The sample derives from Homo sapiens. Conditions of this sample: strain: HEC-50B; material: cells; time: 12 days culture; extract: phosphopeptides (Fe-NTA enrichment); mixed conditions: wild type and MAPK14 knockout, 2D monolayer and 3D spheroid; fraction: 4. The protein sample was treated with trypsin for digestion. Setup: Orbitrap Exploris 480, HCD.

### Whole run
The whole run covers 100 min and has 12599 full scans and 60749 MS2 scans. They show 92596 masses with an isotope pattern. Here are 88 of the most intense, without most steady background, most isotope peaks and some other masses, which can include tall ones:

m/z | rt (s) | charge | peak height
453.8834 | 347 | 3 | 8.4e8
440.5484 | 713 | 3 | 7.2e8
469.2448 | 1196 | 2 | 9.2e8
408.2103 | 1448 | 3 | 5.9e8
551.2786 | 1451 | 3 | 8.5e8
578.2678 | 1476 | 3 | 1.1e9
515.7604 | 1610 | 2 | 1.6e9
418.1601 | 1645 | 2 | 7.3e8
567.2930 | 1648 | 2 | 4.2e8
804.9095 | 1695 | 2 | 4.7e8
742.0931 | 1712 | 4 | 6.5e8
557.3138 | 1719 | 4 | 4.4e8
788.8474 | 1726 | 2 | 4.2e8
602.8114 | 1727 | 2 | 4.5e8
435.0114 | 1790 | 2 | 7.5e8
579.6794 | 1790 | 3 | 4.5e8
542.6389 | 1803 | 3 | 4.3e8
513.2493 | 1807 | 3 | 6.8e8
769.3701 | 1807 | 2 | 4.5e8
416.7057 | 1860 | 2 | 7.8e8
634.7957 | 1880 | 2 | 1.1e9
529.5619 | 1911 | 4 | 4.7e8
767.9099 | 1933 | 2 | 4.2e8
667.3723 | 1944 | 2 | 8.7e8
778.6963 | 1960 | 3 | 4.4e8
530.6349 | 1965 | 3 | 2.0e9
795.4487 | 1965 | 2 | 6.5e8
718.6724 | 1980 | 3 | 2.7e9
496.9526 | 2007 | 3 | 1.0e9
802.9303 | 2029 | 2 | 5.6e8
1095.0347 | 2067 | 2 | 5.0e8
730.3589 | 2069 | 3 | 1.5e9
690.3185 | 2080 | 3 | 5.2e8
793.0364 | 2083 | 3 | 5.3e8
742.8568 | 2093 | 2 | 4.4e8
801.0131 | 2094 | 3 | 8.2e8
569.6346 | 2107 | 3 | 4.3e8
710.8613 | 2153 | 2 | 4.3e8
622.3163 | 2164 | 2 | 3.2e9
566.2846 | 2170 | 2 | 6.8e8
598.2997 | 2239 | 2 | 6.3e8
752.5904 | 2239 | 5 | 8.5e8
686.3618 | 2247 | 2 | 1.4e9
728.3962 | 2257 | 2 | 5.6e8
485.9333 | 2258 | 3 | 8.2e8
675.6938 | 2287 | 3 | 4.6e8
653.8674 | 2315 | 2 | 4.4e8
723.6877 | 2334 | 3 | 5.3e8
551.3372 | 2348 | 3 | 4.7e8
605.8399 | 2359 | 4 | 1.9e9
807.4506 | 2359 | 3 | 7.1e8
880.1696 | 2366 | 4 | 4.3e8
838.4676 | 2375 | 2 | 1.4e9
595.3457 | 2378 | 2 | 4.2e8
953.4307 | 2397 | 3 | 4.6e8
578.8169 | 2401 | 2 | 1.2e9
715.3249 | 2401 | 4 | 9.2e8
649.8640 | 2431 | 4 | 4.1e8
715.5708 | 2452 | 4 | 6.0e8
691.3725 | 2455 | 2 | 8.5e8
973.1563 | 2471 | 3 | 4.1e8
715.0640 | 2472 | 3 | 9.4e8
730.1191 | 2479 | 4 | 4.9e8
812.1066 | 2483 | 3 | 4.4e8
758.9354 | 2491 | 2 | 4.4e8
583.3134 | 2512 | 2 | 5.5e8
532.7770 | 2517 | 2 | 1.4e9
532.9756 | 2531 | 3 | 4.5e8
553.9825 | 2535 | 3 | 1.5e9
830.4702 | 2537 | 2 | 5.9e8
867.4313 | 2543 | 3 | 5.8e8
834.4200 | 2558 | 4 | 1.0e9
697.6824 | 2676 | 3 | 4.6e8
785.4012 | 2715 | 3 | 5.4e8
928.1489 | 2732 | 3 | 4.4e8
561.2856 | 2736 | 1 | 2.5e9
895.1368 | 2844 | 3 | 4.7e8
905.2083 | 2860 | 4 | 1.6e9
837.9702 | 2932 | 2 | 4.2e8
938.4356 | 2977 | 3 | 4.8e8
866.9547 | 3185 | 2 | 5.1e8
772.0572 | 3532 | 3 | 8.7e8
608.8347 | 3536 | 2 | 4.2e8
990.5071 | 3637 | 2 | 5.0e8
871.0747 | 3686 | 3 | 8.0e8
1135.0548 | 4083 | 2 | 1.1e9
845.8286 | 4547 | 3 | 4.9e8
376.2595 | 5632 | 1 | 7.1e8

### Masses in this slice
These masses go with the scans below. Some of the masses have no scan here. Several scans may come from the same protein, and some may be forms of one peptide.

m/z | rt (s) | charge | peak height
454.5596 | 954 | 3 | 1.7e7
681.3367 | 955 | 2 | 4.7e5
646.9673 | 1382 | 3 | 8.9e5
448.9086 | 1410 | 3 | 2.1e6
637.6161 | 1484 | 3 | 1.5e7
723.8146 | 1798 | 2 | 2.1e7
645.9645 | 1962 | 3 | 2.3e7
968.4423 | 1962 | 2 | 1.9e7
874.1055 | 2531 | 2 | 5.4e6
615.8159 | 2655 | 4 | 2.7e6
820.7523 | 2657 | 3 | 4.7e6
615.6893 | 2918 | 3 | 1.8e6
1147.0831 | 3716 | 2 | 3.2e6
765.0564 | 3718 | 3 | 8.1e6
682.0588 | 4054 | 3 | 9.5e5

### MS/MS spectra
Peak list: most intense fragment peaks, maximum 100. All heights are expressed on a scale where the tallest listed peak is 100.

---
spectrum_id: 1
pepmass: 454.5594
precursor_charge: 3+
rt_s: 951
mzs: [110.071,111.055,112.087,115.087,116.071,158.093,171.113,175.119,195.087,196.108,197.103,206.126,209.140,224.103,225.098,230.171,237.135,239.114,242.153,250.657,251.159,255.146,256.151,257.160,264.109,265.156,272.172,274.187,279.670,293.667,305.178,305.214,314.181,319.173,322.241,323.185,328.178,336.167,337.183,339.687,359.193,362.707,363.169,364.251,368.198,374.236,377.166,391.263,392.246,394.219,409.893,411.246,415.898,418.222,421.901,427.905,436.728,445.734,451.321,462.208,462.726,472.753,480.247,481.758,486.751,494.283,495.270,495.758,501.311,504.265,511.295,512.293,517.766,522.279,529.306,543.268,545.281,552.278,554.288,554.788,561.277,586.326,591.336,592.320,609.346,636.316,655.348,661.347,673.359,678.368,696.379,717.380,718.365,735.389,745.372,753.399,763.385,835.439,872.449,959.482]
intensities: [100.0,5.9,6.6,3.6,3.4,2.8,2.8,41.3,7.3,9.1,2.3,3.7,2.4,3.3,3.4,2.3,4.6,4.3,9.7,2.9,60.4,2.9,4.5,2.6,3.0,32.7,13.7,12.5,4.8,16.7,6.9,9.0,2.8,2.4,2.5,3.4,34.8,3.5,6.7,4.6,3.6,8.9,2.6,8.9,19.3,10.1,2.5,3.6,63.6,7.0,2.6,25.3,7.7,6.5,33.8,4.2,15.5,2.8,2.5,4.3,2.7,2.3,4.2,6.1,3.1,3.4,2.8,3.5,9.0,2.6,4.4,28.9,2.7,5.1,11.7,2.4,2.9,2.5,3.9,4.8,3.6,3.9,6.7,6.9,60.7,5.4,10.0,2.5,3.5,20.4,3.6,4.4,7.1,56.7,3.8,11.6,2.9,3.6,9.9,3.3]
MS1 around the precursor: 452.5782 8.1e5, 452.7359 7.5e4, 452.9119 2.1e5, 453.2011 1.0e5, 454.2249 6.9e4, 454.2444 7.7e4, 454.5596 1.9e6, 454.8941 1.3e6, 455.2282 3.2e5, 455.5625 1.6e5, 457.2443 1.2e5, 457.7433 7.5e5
Possible sequences:
* [TMTpro]-SHGS[Phospho]PTHVR (0.99)
From: Isoform 5 of Regulation of nuclear pre-mRNA domain-containing protein 2 (RPRD2, Q5VT52-5)
Assignments:
110.071  imm H
112.087  imm R-17
158.093  y1-17
175.119  y1
195.087  internal HG
206.126  y3(2+)
209.140  internal HV-28
237.135  internal HV
239.114  internal TH
256.151  b2-18(2+)
257.160  y2-17
265.156  b2(2+)
274.187  y2
293.667  b3(2+)
305.178  y5(2+)
305.214  cleaved tag
328.178  b4-98(2+)
336.167  internal PTH
339.687  y6-98(2+)
364.251  a1
368.198  y7-98(2+)
377.166  b4(2+)
392.246  b1
394.219  y3-17
411.246  y3
421.901  precursor-98(3+)
436.728  y8-98(2+)
494.283  y4-18
495.270  y4-17
495.758  b7-98(2+)
501.311  a2
511.295  b2-18
512.293  y4
529.306  b2
586.326  b3
591.336  y5-18
592.320  y5-17
609.346  y5
655.348  b4-98
678.368  y6-98
735.389  y7-98
872.449  y8-98

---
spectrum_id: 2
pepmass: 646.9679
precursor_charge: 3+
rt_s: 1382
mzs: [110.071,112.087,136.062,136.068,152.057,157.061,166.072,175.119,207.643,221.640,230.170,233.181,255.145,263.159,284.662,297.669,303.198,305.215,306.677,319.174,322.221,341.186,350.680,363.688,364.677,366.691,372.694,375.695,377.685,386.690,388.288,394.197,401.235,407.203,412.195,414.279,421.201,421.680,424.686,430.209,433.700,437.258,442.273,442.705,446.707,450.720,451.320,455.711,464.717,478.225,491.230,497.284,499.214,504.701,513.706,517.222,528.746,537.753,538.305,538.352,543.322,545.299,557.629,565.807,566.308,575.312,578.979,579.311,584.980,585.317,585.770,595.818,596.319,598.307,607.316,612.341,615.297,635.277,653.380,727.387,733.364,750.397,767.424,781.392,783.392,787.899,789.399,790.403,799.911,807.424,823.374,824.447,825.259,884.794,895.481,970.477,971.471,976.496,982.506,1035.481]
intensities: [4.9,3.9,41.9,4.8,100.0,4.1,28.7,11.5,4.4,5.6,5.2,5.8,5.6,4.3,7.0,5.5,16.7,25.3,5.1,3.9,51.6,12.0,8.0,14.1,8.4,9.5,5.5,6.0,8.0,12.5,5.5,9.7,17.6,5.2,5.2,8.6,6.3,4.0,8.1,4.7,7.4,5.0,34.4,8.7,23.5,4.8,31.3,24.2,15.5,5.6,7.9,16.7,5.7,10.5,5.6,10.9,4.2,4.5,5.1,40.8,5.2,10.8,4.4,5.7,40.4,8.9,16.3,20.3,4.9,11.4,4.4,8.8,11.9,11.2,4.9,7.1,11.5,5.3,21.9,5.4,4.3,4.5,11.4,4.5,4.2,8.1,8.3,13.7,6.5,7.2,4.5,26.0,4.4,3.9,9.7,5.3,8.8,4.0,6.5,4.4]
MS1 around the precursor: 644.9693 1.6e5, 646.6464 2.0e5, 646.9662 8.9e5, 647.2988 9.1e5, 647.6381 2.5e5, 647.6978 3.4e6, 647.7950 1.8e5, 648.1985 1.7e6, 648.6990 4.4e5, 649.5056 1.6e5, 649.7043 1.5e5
Possible sequences:
* [TMTpro]-HTS[Phospho]C[Carbamidomethyl]SSAGNDSK[TMTpro] (0.85)
* [TMTpro]-HT[Phospho]SC[Carbamidomethyl]SSAGNDSK[TMTpro] (0.10)
The fragments leave the site open.
From: Stromal interaction molecule 2 (STIM2, Q9P246)
Assignments under the best match:
110.071  imm H
221.640  b1(2+)
263.159  b2-18(2+)
305.215  cleaved tag
306.677  b3-98(2+)
386.690  b4-98(2+)
414.279  a1
430.209  b5-98(2+)
442.273  b1
451.320  y1
513.706  b6-18(2+)
537.753  b8-98(2+)
538.352  y2
543.322  b2
612.341  b3-98
615.297  y9(2+)
653.380  y3
750.397  y4-17
767.424  y4
807.424  y5-17
824.447  y5
895.481  y6
982.506  y7

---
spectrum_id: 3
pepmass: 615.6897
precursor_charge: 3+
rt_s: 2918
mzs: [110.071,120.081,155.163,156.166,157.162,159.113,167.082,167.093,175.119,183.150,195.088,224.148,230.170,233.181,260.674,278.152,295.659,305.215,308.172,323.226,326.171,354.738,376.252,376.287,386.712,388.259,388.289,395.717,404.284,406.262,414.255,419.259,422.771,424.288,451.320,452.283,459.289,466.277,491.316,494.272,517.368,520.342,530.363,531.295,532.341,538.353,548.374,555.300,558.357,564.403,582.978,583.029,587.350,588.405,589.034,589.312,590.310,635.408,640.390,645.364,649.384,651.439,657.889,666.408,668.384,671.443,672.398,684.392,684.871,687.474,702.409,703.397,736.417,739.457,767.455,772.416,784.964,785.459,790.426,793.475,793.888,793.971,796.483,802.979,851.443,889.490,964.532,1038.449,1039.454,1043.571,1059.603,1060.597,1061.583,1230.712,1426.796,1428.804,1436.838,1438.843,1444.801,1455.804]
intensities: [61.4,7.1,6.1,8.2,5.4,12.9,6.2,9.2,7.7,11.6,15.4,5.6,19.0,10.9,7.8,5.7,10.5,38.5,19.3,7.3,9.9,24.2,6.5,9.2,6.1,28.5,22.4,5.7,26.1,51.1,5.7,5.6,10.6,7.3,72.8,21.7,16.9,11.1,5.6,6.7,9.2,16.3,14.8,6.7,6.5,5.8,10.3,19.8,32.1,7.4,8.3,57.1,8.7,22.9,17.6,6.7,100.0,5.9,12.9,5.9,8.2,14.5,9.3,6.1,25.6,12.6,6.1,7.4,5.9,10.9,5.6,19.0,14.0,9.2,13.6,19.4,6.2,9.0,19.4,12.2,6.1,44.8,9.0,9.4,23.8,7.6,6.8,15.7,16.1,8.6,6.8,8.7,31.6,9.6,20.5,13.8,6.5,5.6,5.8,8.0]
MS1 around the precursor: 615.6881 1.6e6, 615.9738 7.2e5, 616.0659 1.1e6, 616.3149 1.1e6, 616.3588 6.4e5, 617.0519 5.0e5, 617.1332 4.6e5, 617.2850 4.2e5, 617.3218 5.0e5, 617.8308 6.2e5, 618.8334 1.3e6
Possible sequences:
* [TMTpro]-VLAVTDS[Phospho]PARK[TMTpro] (0.98)
From: Solute carrier organic anion transporter family member 2B1 (SLCO2B1, O94956)
Assignments:
305.215  cleaved tag
376.287  a1
388.259  y4(2+)
404.284  b1
422.771  y5-98(2+)
451.320  y1
517.368  b2
583.029  precursor-98(3+)
588.405  b3
672.398  y10-98(2+)
687.474  b4
1230.712  y9-98

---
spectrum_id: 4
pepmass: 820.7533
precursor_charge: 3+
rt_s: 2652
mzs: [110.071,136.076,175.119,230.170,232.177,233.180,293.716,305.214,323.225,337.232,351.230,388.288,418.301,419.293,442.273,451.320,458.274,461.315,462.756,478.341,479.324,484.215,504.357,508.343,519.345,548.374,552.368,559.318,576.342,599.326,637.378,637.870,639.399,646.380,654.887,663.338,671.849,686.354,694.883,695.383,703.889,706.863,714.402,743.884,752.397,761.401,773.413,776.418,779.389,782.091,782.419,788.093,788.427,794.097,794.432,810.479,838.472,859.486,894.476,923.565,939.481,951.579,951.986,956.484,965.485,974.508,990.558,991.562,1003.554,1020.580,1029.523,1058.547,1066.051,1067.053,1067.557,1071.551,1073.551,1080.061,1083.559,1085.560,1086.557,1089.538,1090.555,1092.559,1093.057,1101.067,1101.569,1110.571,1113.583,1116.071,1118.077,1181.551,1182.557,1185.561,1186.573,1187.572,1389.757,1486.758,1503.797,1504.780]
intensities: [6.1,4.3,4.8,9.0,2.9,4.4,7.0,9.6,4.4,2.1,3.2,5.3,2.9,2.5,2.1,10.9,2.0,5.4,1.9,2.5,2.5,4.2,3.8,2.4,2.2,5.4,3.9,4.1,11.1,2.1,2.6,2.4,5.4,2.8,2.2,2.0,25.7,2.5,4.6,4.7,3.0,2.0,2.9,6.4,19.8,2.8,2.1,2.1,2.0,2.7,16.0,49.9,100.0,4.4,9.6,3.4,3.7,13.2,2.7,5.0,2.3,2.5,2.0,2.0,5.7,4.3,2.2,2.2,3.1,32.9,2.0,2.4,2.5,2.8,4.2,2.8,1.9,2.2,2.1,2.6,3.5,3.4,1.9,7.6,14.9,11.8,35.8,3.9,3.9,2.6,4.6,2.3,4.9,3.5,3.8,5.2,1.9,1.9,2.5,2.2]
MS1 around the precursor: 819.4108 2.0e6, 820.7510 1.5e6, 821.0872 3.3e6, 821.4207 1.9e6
Possible sequences:
* [TMTpro]-RDVYLS[Phospho]PRDDGYSTK[TMTpro] (0.99)
From: RNA-binding motif protein, X chromosome (RBMX, P38159) (or a close relative)
Assignments:
136.076  imm Y
305.214  cleaved tag
451.320  y1
461.315  b1
484.215  internal PRDD
552.368  y2
559.318  b2-17
576.342  b2
639.399  y3
663.338  y9-17(2+)
671.849  y9(2+)
686.354  b8(2+)
694.883  b9-98(2+)
695.383  b9-98(2+) isotope
752.397  b10-98(2+)
788.093  precursor-98(3+)
788.427  precursor-98(3+) isotope
810.479  a4
838.472  b4
859.486  y5
974.508  y6
1020.580  b6-98
1089.538  y7
1503.797  b10-98

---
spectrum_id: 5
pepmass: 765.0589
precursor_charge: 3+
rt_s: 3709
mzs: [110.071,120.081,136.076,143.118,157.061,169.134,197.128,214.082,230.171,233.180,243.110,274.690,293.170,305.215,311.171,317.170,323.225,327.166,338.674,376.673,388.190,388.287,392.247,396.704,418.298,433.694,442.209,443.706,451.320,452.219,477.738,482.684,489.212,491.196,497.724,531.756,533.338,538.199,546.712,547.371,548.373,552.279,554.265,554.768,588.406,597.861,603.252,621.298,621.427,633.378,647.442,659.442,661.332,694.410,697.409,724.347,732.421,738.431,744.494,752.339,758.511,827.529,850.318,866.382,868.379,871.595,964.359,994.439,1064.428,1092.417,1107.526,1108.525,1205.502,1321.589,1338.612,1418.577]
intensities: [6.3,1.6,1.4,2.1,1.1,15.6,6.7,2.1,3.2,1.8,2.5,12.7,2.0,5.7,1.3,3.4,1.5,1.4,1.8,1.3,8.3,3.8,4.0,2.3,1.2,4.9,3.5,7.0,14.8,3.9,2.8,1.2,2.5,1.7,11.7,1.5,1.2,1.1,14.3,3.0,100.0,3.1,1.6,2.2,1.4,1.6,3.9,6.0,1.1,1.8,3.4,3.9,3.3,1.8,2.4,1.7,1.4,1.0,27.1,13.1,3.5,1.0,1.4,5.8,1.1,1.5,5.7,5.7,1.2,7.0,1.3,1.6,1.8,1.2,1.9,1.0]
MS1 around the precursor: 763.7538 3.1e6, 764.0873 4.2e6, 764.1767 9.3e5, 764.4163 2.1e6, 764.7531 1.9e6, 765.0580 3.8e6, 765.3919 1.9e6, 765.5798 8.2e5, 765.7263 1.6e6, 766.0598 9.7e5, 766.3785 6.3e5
Possible sequences:
* [TMTpro]-SC[Carbamidomethyl]S[Phospho]MNQLSSGIPVPK[TMTpro] (0.99)
From: Stromal interaction molecule 2 (STIM2, Q9P246)
Assignments:
169.134  internal PV-28
197.128  internal PV
243.110  internal NQ
274.690  y2(2+)
305.215  cleaved tag
392.247  b1
451.320  y1
548.373  y2
552.279  b2
621.298  b3-98
647.442  y3
744.494  y4
752.339  b4-98
850.318  b4
866.382  b5-98
964.359  b5
994.439  b6-98
1064.428  a6
1092.417  b6
1107.526  b7-98
1108.525  b7-98 isotope
1205.502  b7
1338.612  b10-98
1418.577  b10-18

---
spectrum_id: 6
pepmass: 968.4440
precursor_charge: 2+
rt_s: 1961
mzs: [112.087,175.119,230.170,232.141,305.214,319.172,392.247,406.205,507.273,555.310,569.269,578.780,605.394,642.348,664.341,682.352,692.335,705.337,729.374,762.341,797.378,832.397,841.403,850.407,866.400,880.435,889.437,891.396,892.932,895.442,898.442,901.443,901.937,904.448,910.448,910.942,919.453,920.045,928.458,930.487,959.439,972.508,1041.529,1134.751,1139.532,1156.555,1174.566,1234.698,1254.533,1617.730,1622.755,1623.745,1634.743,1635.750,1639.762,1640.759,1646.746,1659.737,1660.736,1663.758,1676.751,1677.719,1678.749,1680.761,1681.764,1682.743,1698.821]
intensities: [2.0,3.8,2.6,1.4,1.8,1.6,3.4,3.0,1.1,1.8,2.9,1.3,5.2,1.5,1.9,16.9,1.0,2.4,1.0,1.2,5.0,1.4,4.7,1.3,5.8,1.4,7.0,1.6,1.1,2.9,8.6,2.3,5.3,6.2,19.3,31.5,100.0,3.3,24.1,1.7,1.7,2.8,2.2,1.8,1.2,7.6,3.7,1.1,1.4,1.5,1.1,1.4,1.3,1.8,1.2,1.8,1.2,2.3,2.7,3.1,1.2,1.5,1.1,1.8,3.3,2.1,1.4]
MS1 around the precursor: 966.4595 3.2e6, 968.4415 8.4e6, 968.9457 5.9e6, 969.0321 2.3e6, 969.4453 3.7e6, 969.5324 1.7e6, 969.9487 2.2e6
Possible sequences:
* [TMTpro]-SYSSSRS[Phospho]DLYSSGR (0.98)
From: RNA-binding motif protein, X chromosome (RBMX, P38159)
Assignments:
112.087  imm R-17
175.119  y1
232.141  y2
305.214  cleaved tag
319.172  y3
392.247  b1
406.205  y4
555.310  b2
569.269  y5
578.780  b8-98(2+)
642.348  b3
664.341  y6-18
682.352  y6
729.374  b4
797.378  y7
832.397  b13-98(2+)
866.400  y8-98
919.453  precursor-98(2+)
959.439  precursor-18(2+)
972.508  b6
1041.529  b7-98
1156.555  b8-98
1254.533  b8

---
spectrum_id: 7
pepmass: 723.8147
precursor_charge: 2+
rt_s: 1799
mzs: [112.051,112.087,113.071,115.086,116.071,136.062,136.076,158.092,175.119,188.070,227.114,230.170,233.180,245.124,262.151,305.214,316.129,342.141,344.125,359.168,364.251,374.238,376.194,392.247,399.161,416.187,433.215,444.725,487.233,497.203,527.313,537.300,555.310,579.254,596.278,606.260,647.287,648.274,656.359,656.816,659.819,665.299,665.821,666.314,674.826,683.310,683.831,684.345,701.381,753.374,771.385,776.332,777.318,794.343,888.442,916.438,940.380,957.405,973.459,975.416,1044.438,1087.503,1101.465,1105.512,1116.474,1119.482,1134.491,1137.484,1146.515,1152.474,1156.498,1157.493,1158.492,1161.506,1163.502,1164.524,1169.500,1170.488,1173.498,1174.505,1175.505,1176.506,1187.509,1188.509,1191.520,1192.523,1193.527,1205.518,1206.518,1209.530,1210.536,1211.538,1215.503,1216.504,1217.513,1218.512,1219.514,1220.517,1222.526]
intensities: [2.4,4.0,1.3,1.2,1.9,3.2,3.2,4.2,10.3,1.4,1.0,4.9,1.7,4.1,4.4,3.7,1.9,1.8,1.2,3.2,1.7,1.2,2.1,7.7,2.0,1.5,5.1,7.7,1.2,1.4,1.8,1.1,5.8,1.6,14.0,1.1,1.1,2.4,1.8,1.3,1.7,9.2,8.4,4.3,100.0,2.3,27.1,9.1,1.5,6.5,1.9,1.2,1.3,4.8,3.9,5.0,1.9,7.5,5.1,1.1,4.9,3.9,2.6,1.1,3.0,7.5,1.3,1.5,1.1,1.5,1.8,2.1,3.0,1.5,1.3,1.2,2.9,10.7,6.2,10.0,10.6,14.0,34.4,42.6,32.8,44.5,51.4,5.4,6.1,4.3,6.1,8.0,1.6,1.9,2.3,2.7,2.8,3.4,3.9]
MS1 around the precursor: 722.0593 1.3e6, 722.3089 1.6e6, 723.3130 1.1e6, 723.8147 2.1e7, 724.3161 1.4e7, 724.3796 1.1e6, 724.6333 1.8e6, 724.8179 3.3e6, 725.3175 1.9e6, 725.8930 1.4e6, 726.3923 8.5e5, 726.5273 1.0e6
Possible sequences:
* [TMTpro]-SYES[Phospho]YGNSR (0.90)
From: RNA-binding motif protein, X chromosome (RBMX, P38159) (or a close relative)
Assignments:
112.087  imm R-17
136.076  imm Y
158.092  y1-17
175.119  y1
245.124  y2-17
262.151  y2
305.214  cleaved tag
359.168  y3-17
364.251  a1
376.194  y3
392.247  b1
416.187  y4-17
433.215  y4
527.313  a2
537.300  b2-18
555.310  b2
579.254  y5-17
596.278  y5
656.359  a3
665.299  y6-98
674.826  precursor-98(2+)
753.374  b4-98
794.343  y7-98
916.438  b5-98
957.405  y8-98
973.459  b6-98
1087.503  b7-98

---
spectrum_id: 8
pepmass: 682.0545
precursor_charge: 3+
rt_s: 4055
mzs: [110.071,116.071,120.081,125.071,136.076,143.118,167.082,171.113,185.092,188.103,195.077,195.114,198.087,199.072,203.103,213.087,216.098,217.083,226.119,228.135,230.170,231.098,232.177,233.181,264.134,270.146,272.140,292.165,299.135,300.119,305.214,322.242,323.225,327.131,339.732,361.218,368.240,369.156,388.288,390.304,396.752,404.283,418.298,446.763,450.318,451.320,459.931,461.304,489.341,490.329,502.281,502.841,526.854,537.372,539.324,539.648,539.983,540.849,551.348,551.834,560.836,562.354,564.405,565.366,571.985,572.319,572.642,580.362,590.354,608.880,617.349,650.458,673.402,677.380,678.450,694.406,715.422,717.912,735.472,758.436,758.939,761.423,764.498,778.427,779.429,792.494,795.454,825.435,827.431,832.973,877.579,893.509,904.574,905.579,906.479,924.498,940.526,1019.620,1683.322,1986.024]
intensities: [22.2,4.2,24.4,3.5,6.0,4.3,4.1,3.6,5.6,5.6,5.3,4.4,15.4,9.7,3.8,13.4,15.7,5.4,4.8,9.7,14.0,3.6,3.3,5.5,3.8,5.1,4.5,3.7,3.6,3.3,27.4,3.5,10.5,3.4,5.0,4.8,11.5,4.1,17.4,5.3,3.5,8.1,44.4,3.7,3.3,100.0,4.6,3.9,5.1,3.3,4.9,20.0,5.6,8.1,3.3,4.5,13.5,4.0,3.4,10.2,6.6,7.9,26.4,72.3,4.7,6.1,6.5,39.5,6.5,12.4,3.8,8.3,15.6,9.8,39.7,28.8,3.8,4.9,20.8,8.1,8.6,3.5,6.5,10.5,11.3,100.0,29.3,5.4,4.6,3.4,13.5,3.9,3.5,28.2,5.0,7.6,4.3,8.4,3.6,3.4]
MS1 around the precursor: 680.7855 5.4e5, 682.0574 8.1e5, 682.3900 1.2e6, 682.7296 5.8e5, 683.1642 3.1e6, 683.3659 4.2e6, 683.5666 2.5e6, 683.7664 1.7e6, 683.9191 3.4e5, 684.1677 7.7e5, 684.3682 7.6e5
Possible sequences:
* [TMTpro]-LFIGGLNTETNEK[TMTpro] (0.99)
From: RNA-binding motif protein, X chromosome (RBMX, P38159) (or a close relative)
Assignments:
120.081  imm F
143.118  internal IG-28
171.113  internal IG
188.103  internal NT-28
198.087  internal NT-18
203.103  internal TE-28
213.087  internal TE-18
216.098  internal NT
228.135  internal LN
231.098  internal TE
305.214  cleaved tag
390.304  a1
418.298  b1
451.320  y1
537.372  a2
562.354  y2-18
565.366  b2
580.362  y2
650.458  a3
677.380  y3-17
678.450  b3
694.406  y3
735.472  b4
764.498  a5
778.427  y4-17
792.494  b5
795.454  y4
877.579  a6
905.579  b6
906.479  y5-18
924.498  y5
1019.620  b7

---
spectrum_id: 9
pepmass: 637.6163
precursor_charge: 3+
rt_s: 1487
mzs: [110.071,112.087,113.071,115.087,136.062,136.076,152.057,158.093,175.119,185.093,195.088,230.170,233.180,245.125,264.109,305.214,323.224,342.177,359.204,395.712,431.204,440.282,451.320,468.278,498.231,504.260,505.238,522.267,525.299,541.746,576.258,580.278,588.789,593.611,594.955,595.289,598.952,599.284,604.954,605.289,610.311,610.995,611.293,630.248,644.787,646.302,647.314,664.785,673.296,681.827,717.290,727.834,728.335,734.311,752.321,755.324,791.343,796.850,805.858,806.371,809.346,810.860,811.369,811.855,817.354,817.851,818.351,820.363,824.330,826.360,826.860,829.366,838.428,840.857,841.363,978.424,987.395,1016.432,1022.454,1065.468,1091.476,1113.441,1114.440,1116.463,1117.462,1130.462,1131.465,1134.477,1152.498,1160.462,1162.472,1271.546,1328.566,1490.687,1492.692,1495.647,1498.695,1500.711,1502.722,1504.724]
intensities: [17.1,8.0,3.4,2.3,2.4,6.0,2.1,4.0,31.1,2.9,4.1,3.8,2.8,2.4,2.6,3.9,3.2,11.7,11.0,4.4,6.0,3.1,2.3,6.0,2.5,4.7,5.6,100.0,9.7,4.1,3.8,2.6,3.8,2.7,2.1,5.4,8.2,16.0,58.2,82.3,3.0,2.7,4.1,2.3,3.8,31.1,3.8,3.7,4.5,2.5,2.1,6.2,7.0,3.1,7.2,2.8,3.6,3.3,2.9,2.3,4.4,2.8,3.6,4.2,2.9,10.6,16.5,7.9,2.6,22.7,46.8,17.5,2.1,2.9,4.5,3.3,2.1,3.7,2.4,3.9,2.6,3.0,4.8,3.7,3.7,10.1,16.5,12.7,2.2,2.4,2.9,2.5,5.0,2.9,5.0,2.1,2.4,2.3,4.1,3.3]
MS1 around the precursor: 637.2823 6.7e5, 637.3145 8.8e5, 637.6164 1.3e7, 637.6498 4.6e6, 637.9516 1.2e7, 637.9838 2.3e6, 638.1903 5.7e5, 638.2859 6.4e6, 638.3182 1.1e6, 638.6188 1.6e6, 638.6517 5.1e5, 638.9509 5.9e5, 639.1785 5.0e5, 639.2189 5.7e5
Possible sequences:
* [TMTpro]-YGHS[Phospho]SSRDDYPSR (0.98)
From: RNA-binding motif protein, X chromosome (RBMX, P38159) (or a close relative)
Assignments:
110.071  imm H
112.087  imm R-17
136.076  imm Y
158.093  y1-17
175.119  y1
185.093  internal PS
195.088  internal GH
245.125  y2-17
305.214  cleaved tag
342.177  y3-17
359.204  y3
440.282  a1
468.278  b1
498.231  y8(2+)
504.260  y4-18
505.238  y4-17
522.267  y4
525.299  b2
541.746  y9(2+)
576.258  y10-98(2+)
588.789  b8-98(2+)
604.954  precursor-98(3+)
605.289  precursor-98(3+) isotope
644.787  y11-98(2+)
646.302  b9-98(2+)
673.296  y12-98(2+)
727.834  b10-98(2+)
728.335  b10-98(2+) isotope
734.311  y6-18
752.321  y6
978.424  y8-17
1065.468  y9-17

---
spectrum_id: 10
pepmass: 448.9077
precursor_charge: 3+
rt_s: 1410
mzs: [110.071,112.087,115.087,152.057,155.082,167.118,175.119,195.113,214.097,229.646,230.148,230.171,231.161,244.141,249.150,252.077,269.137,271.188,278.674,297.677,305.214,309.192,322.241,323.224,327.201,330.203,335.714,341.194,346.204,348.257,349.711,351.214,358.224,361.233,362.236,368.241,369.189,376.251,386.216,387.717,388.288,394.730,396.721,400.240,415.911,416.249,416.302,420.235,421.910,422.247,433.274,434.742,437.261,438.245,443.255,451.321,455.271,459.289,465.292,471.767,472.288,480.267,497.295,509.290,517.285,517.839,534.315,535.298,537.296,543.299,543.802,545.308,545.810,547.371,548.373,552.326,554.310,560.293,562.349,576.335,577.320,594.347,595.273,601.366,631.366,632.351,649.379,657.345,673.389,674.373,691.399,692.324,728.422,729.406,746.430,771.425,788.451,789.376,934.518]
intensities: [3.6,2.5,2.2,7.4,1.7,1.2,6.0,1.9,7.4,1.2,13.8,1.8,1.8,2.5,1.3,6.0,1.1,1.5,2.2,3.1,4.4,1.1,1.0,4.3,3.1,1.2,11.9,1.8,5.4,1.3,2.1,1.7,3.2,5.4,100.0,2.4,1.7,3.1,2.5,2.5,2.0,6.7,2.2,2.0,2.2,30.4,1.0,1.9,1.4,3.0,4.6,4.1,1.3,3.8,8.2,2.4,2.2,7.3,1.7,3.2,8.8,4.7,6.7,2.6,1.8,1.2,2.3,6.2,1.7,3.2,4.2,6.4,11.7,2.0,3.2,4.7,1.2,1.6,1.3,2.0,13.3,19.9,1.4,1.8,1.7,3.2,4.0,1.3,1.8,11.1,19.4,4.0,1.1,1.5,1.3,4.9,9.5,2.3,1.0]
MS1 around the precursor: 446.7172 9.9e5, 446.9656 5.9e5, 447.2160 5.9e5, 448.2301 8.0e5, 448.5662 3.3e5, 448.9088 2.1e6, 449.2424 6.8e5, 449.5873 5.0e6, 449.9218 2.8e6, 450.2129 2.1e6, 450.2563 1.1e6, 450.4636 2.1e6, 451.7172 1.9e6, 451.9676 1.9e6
Possible sequences:
* [TMTpro]-GPPPPPRS[Phospho]R (0.99)
From: RNA-binding motif protein, X chromosome (RBMX, P38159) (or a close relative)
Assignments:
112.087  imm R-17
167.118  internal PP-28
175.119  y1
195.113  internal PP
244.141  y2-98
249.150  y4-98(2+)
297.677  y5-98(2+)
305.214  cleaved tag
346.204  y6-98(2+)
351.214  internal PPR
362.236  b1
394.730  y7-98(2+)
400.240  y3-98
416.249  precursor-98(3+)
443.255  y8-98(2+)
459.289  b2
497.295  y4-98
594.347  y5-98
595.273  y4
691.399  y6-98
692.324  y5
788.451  y7-98
789.376  y6

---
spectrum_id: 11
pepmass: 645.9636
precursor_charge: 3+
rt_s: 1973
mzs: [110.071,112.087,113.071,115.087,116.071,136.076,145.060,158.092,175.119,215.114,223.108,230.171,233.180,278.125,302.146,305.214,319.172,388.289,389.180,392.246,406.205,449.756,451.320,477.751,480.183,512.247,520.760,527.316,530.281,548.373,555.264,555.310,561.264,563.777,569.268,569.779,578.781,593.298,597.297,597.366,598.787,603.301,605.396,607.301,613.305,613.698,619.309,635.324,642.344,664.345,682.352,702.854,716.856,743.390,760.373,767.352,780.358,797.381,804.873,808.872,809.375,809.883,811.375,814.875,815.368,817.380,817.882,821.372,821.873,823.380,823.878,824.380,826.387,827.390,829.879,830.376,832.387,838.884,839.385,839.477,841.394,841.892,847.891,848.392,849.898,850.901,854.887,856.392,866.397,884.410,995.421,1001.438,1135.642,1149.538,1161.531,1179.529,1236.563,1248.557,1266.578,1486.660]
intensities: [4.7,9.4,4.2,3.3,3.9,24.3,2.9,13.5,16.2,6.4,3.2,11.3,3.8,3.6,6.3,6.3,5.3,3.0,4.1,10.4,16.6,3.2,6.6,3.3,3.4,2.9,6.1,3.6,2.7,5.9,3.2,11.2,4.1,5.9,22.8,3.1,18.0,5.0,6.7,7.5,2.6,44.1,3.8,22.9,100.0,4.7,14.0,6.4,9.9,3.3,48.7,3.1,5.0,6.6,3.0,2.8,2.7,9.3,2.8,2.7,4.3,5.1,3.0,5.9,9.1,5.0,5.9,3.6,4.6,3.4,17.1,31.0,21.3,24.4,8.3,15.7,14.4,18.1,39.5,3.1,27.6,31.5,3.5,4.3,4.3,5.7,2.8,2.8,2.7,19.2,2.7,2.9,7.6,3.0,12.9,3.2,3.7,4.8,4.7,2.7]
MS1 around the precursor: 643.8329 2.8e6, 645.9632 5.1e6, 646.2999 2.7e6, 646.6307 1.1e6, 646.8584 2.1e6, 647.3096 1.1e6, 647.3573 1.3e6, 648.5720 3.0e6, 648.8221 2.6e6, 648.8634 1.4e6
Same neutral mass as scan 6, at another charge and at about the same time. A modification may sit on another residue here, which would move the fragments between the two sites. The peaks in common include that scan's b2, b3, y1, y3, y4, y5, y6 and y7.
Possible sequences:
* [TMTpro]-SYSSS[Phospho]RSDLYSSGR (0.75)
* [TMTpro]-SYSS[Phospho]SRSDLYSSGR (0.25)
The fragments leave the site open.
From: RNA-binding motif protein, X chromosome (RBMX, P38159)
Assignments under the best match:
112.087  imm R-17
136.076  imm Y
145.060  internal SG
158.092  y1-17
175.119  y1
215.114  y2-17
302.146  y3-17
305.214  cleaved tag
319.172  y3
389.180  y4-17
392.246  b1
406.205  y4
477.751  b6-98(2+)
512.247  y9-17(2+)
520.760  y9(2+)
527.316  a2
555.310  b2
569.268  y5
578.781  b8-98(2+)
598.787  y11-98(2+)
613.305  precursor-98(3+)
635.324  b9-98(2+)
642.344  b3
664.345  y6-18
682.352  y6
716.856  b10-98(2+)
760.373  b11-98(2+)
780.358  y7-17
797.381  y7
866.397  y8-18
884.410  y8

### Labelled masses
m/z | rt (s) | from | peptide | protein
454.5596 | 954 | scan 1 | [TMTpro]-SHGS[Phospho]PTHVR | RPRD2
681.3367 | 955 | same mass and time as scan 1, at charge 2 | [TMTpro]-SHGS[Phospho]PTHVR | RPRD2
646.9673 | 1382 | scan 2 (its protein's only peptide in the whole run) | [TMTpro]-HTS[Phospho]C[Carbamidomethyl]SSAGNDSK[TMTpro] (site uncertain) | STIM2 (rests on one peptide)
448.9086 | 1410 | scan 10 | [TMTpro]-GPPPPPRS[Phospho]R | RBMX (or a close relative)
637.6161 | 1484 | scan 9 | [TMTpro]-YGHS[Phospho]SSRDDYPSR | RBMX (or a close relative)
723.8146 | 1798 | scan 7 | [TMTpro]-SYES[Phospho]YGNSR | RBMX (or a close relative)
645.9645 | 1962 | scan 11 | [TMTpro]-SYSSS[Phospho]RSDLYSSGR (site uncertain) | RBMX
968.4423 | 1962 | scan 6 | [TMTpro]-SYSSSRS[Phospho]DLYSSGR | RBMX
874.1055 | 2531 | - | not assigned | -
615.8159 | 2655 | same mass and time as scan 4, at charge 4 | [TMTpro]-RDVYLS[Phospho]PRDDGYSTK[TMTpro] | RBMX (or a close relative)
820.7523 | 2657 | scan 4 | [TMTpro]-RDVYLS[Phospho]PRDDGYSTK[TMTpro] | RBMX (or a close relative)
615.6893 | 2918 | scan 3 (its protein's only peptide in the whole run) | [TMTpro]-VLAVTDS[Phospho]PARK[TMTpro] | SLCO2B1 (rests on one peptide)
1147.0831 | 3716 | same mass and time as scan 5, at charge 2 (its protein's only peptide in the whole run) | [TMTpro]-SC[Carbamidomethyl]S[Phospho]MNQLSSGIPVPK[TMTpro] | STIM2 (rests on one peptide)
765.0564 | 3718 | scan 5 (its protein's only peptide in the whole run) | [TMTpro]-SC[Carbamidomethyl]S[Phospho]MNQLSSGIPVPK[TMTpro] | STIM2 (rests on one peptide)
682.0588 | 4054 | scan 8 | [TMTpro]-LFIGGLNTETNEK[TMTpro] | RBMX (or a close relative)

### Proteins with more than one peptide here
- Scans 2 and 5: 2 peptides of Stromal interaction molecule 2 (STIM2, Q9P246). These scans cover residues 678-692 and 695-706 of its 746 residues.
- Scans 4, 6, 7, 8, 9, 10 and 11: 6 peptides of RNA-binding motif protein, X chromosome (RBMX, P38159). These scans cover residues 10-22, 95-103, 203-217, 246-258, 284-292 and 326-339 of its 391 residues. 5 of the peptides could also come from a close relative.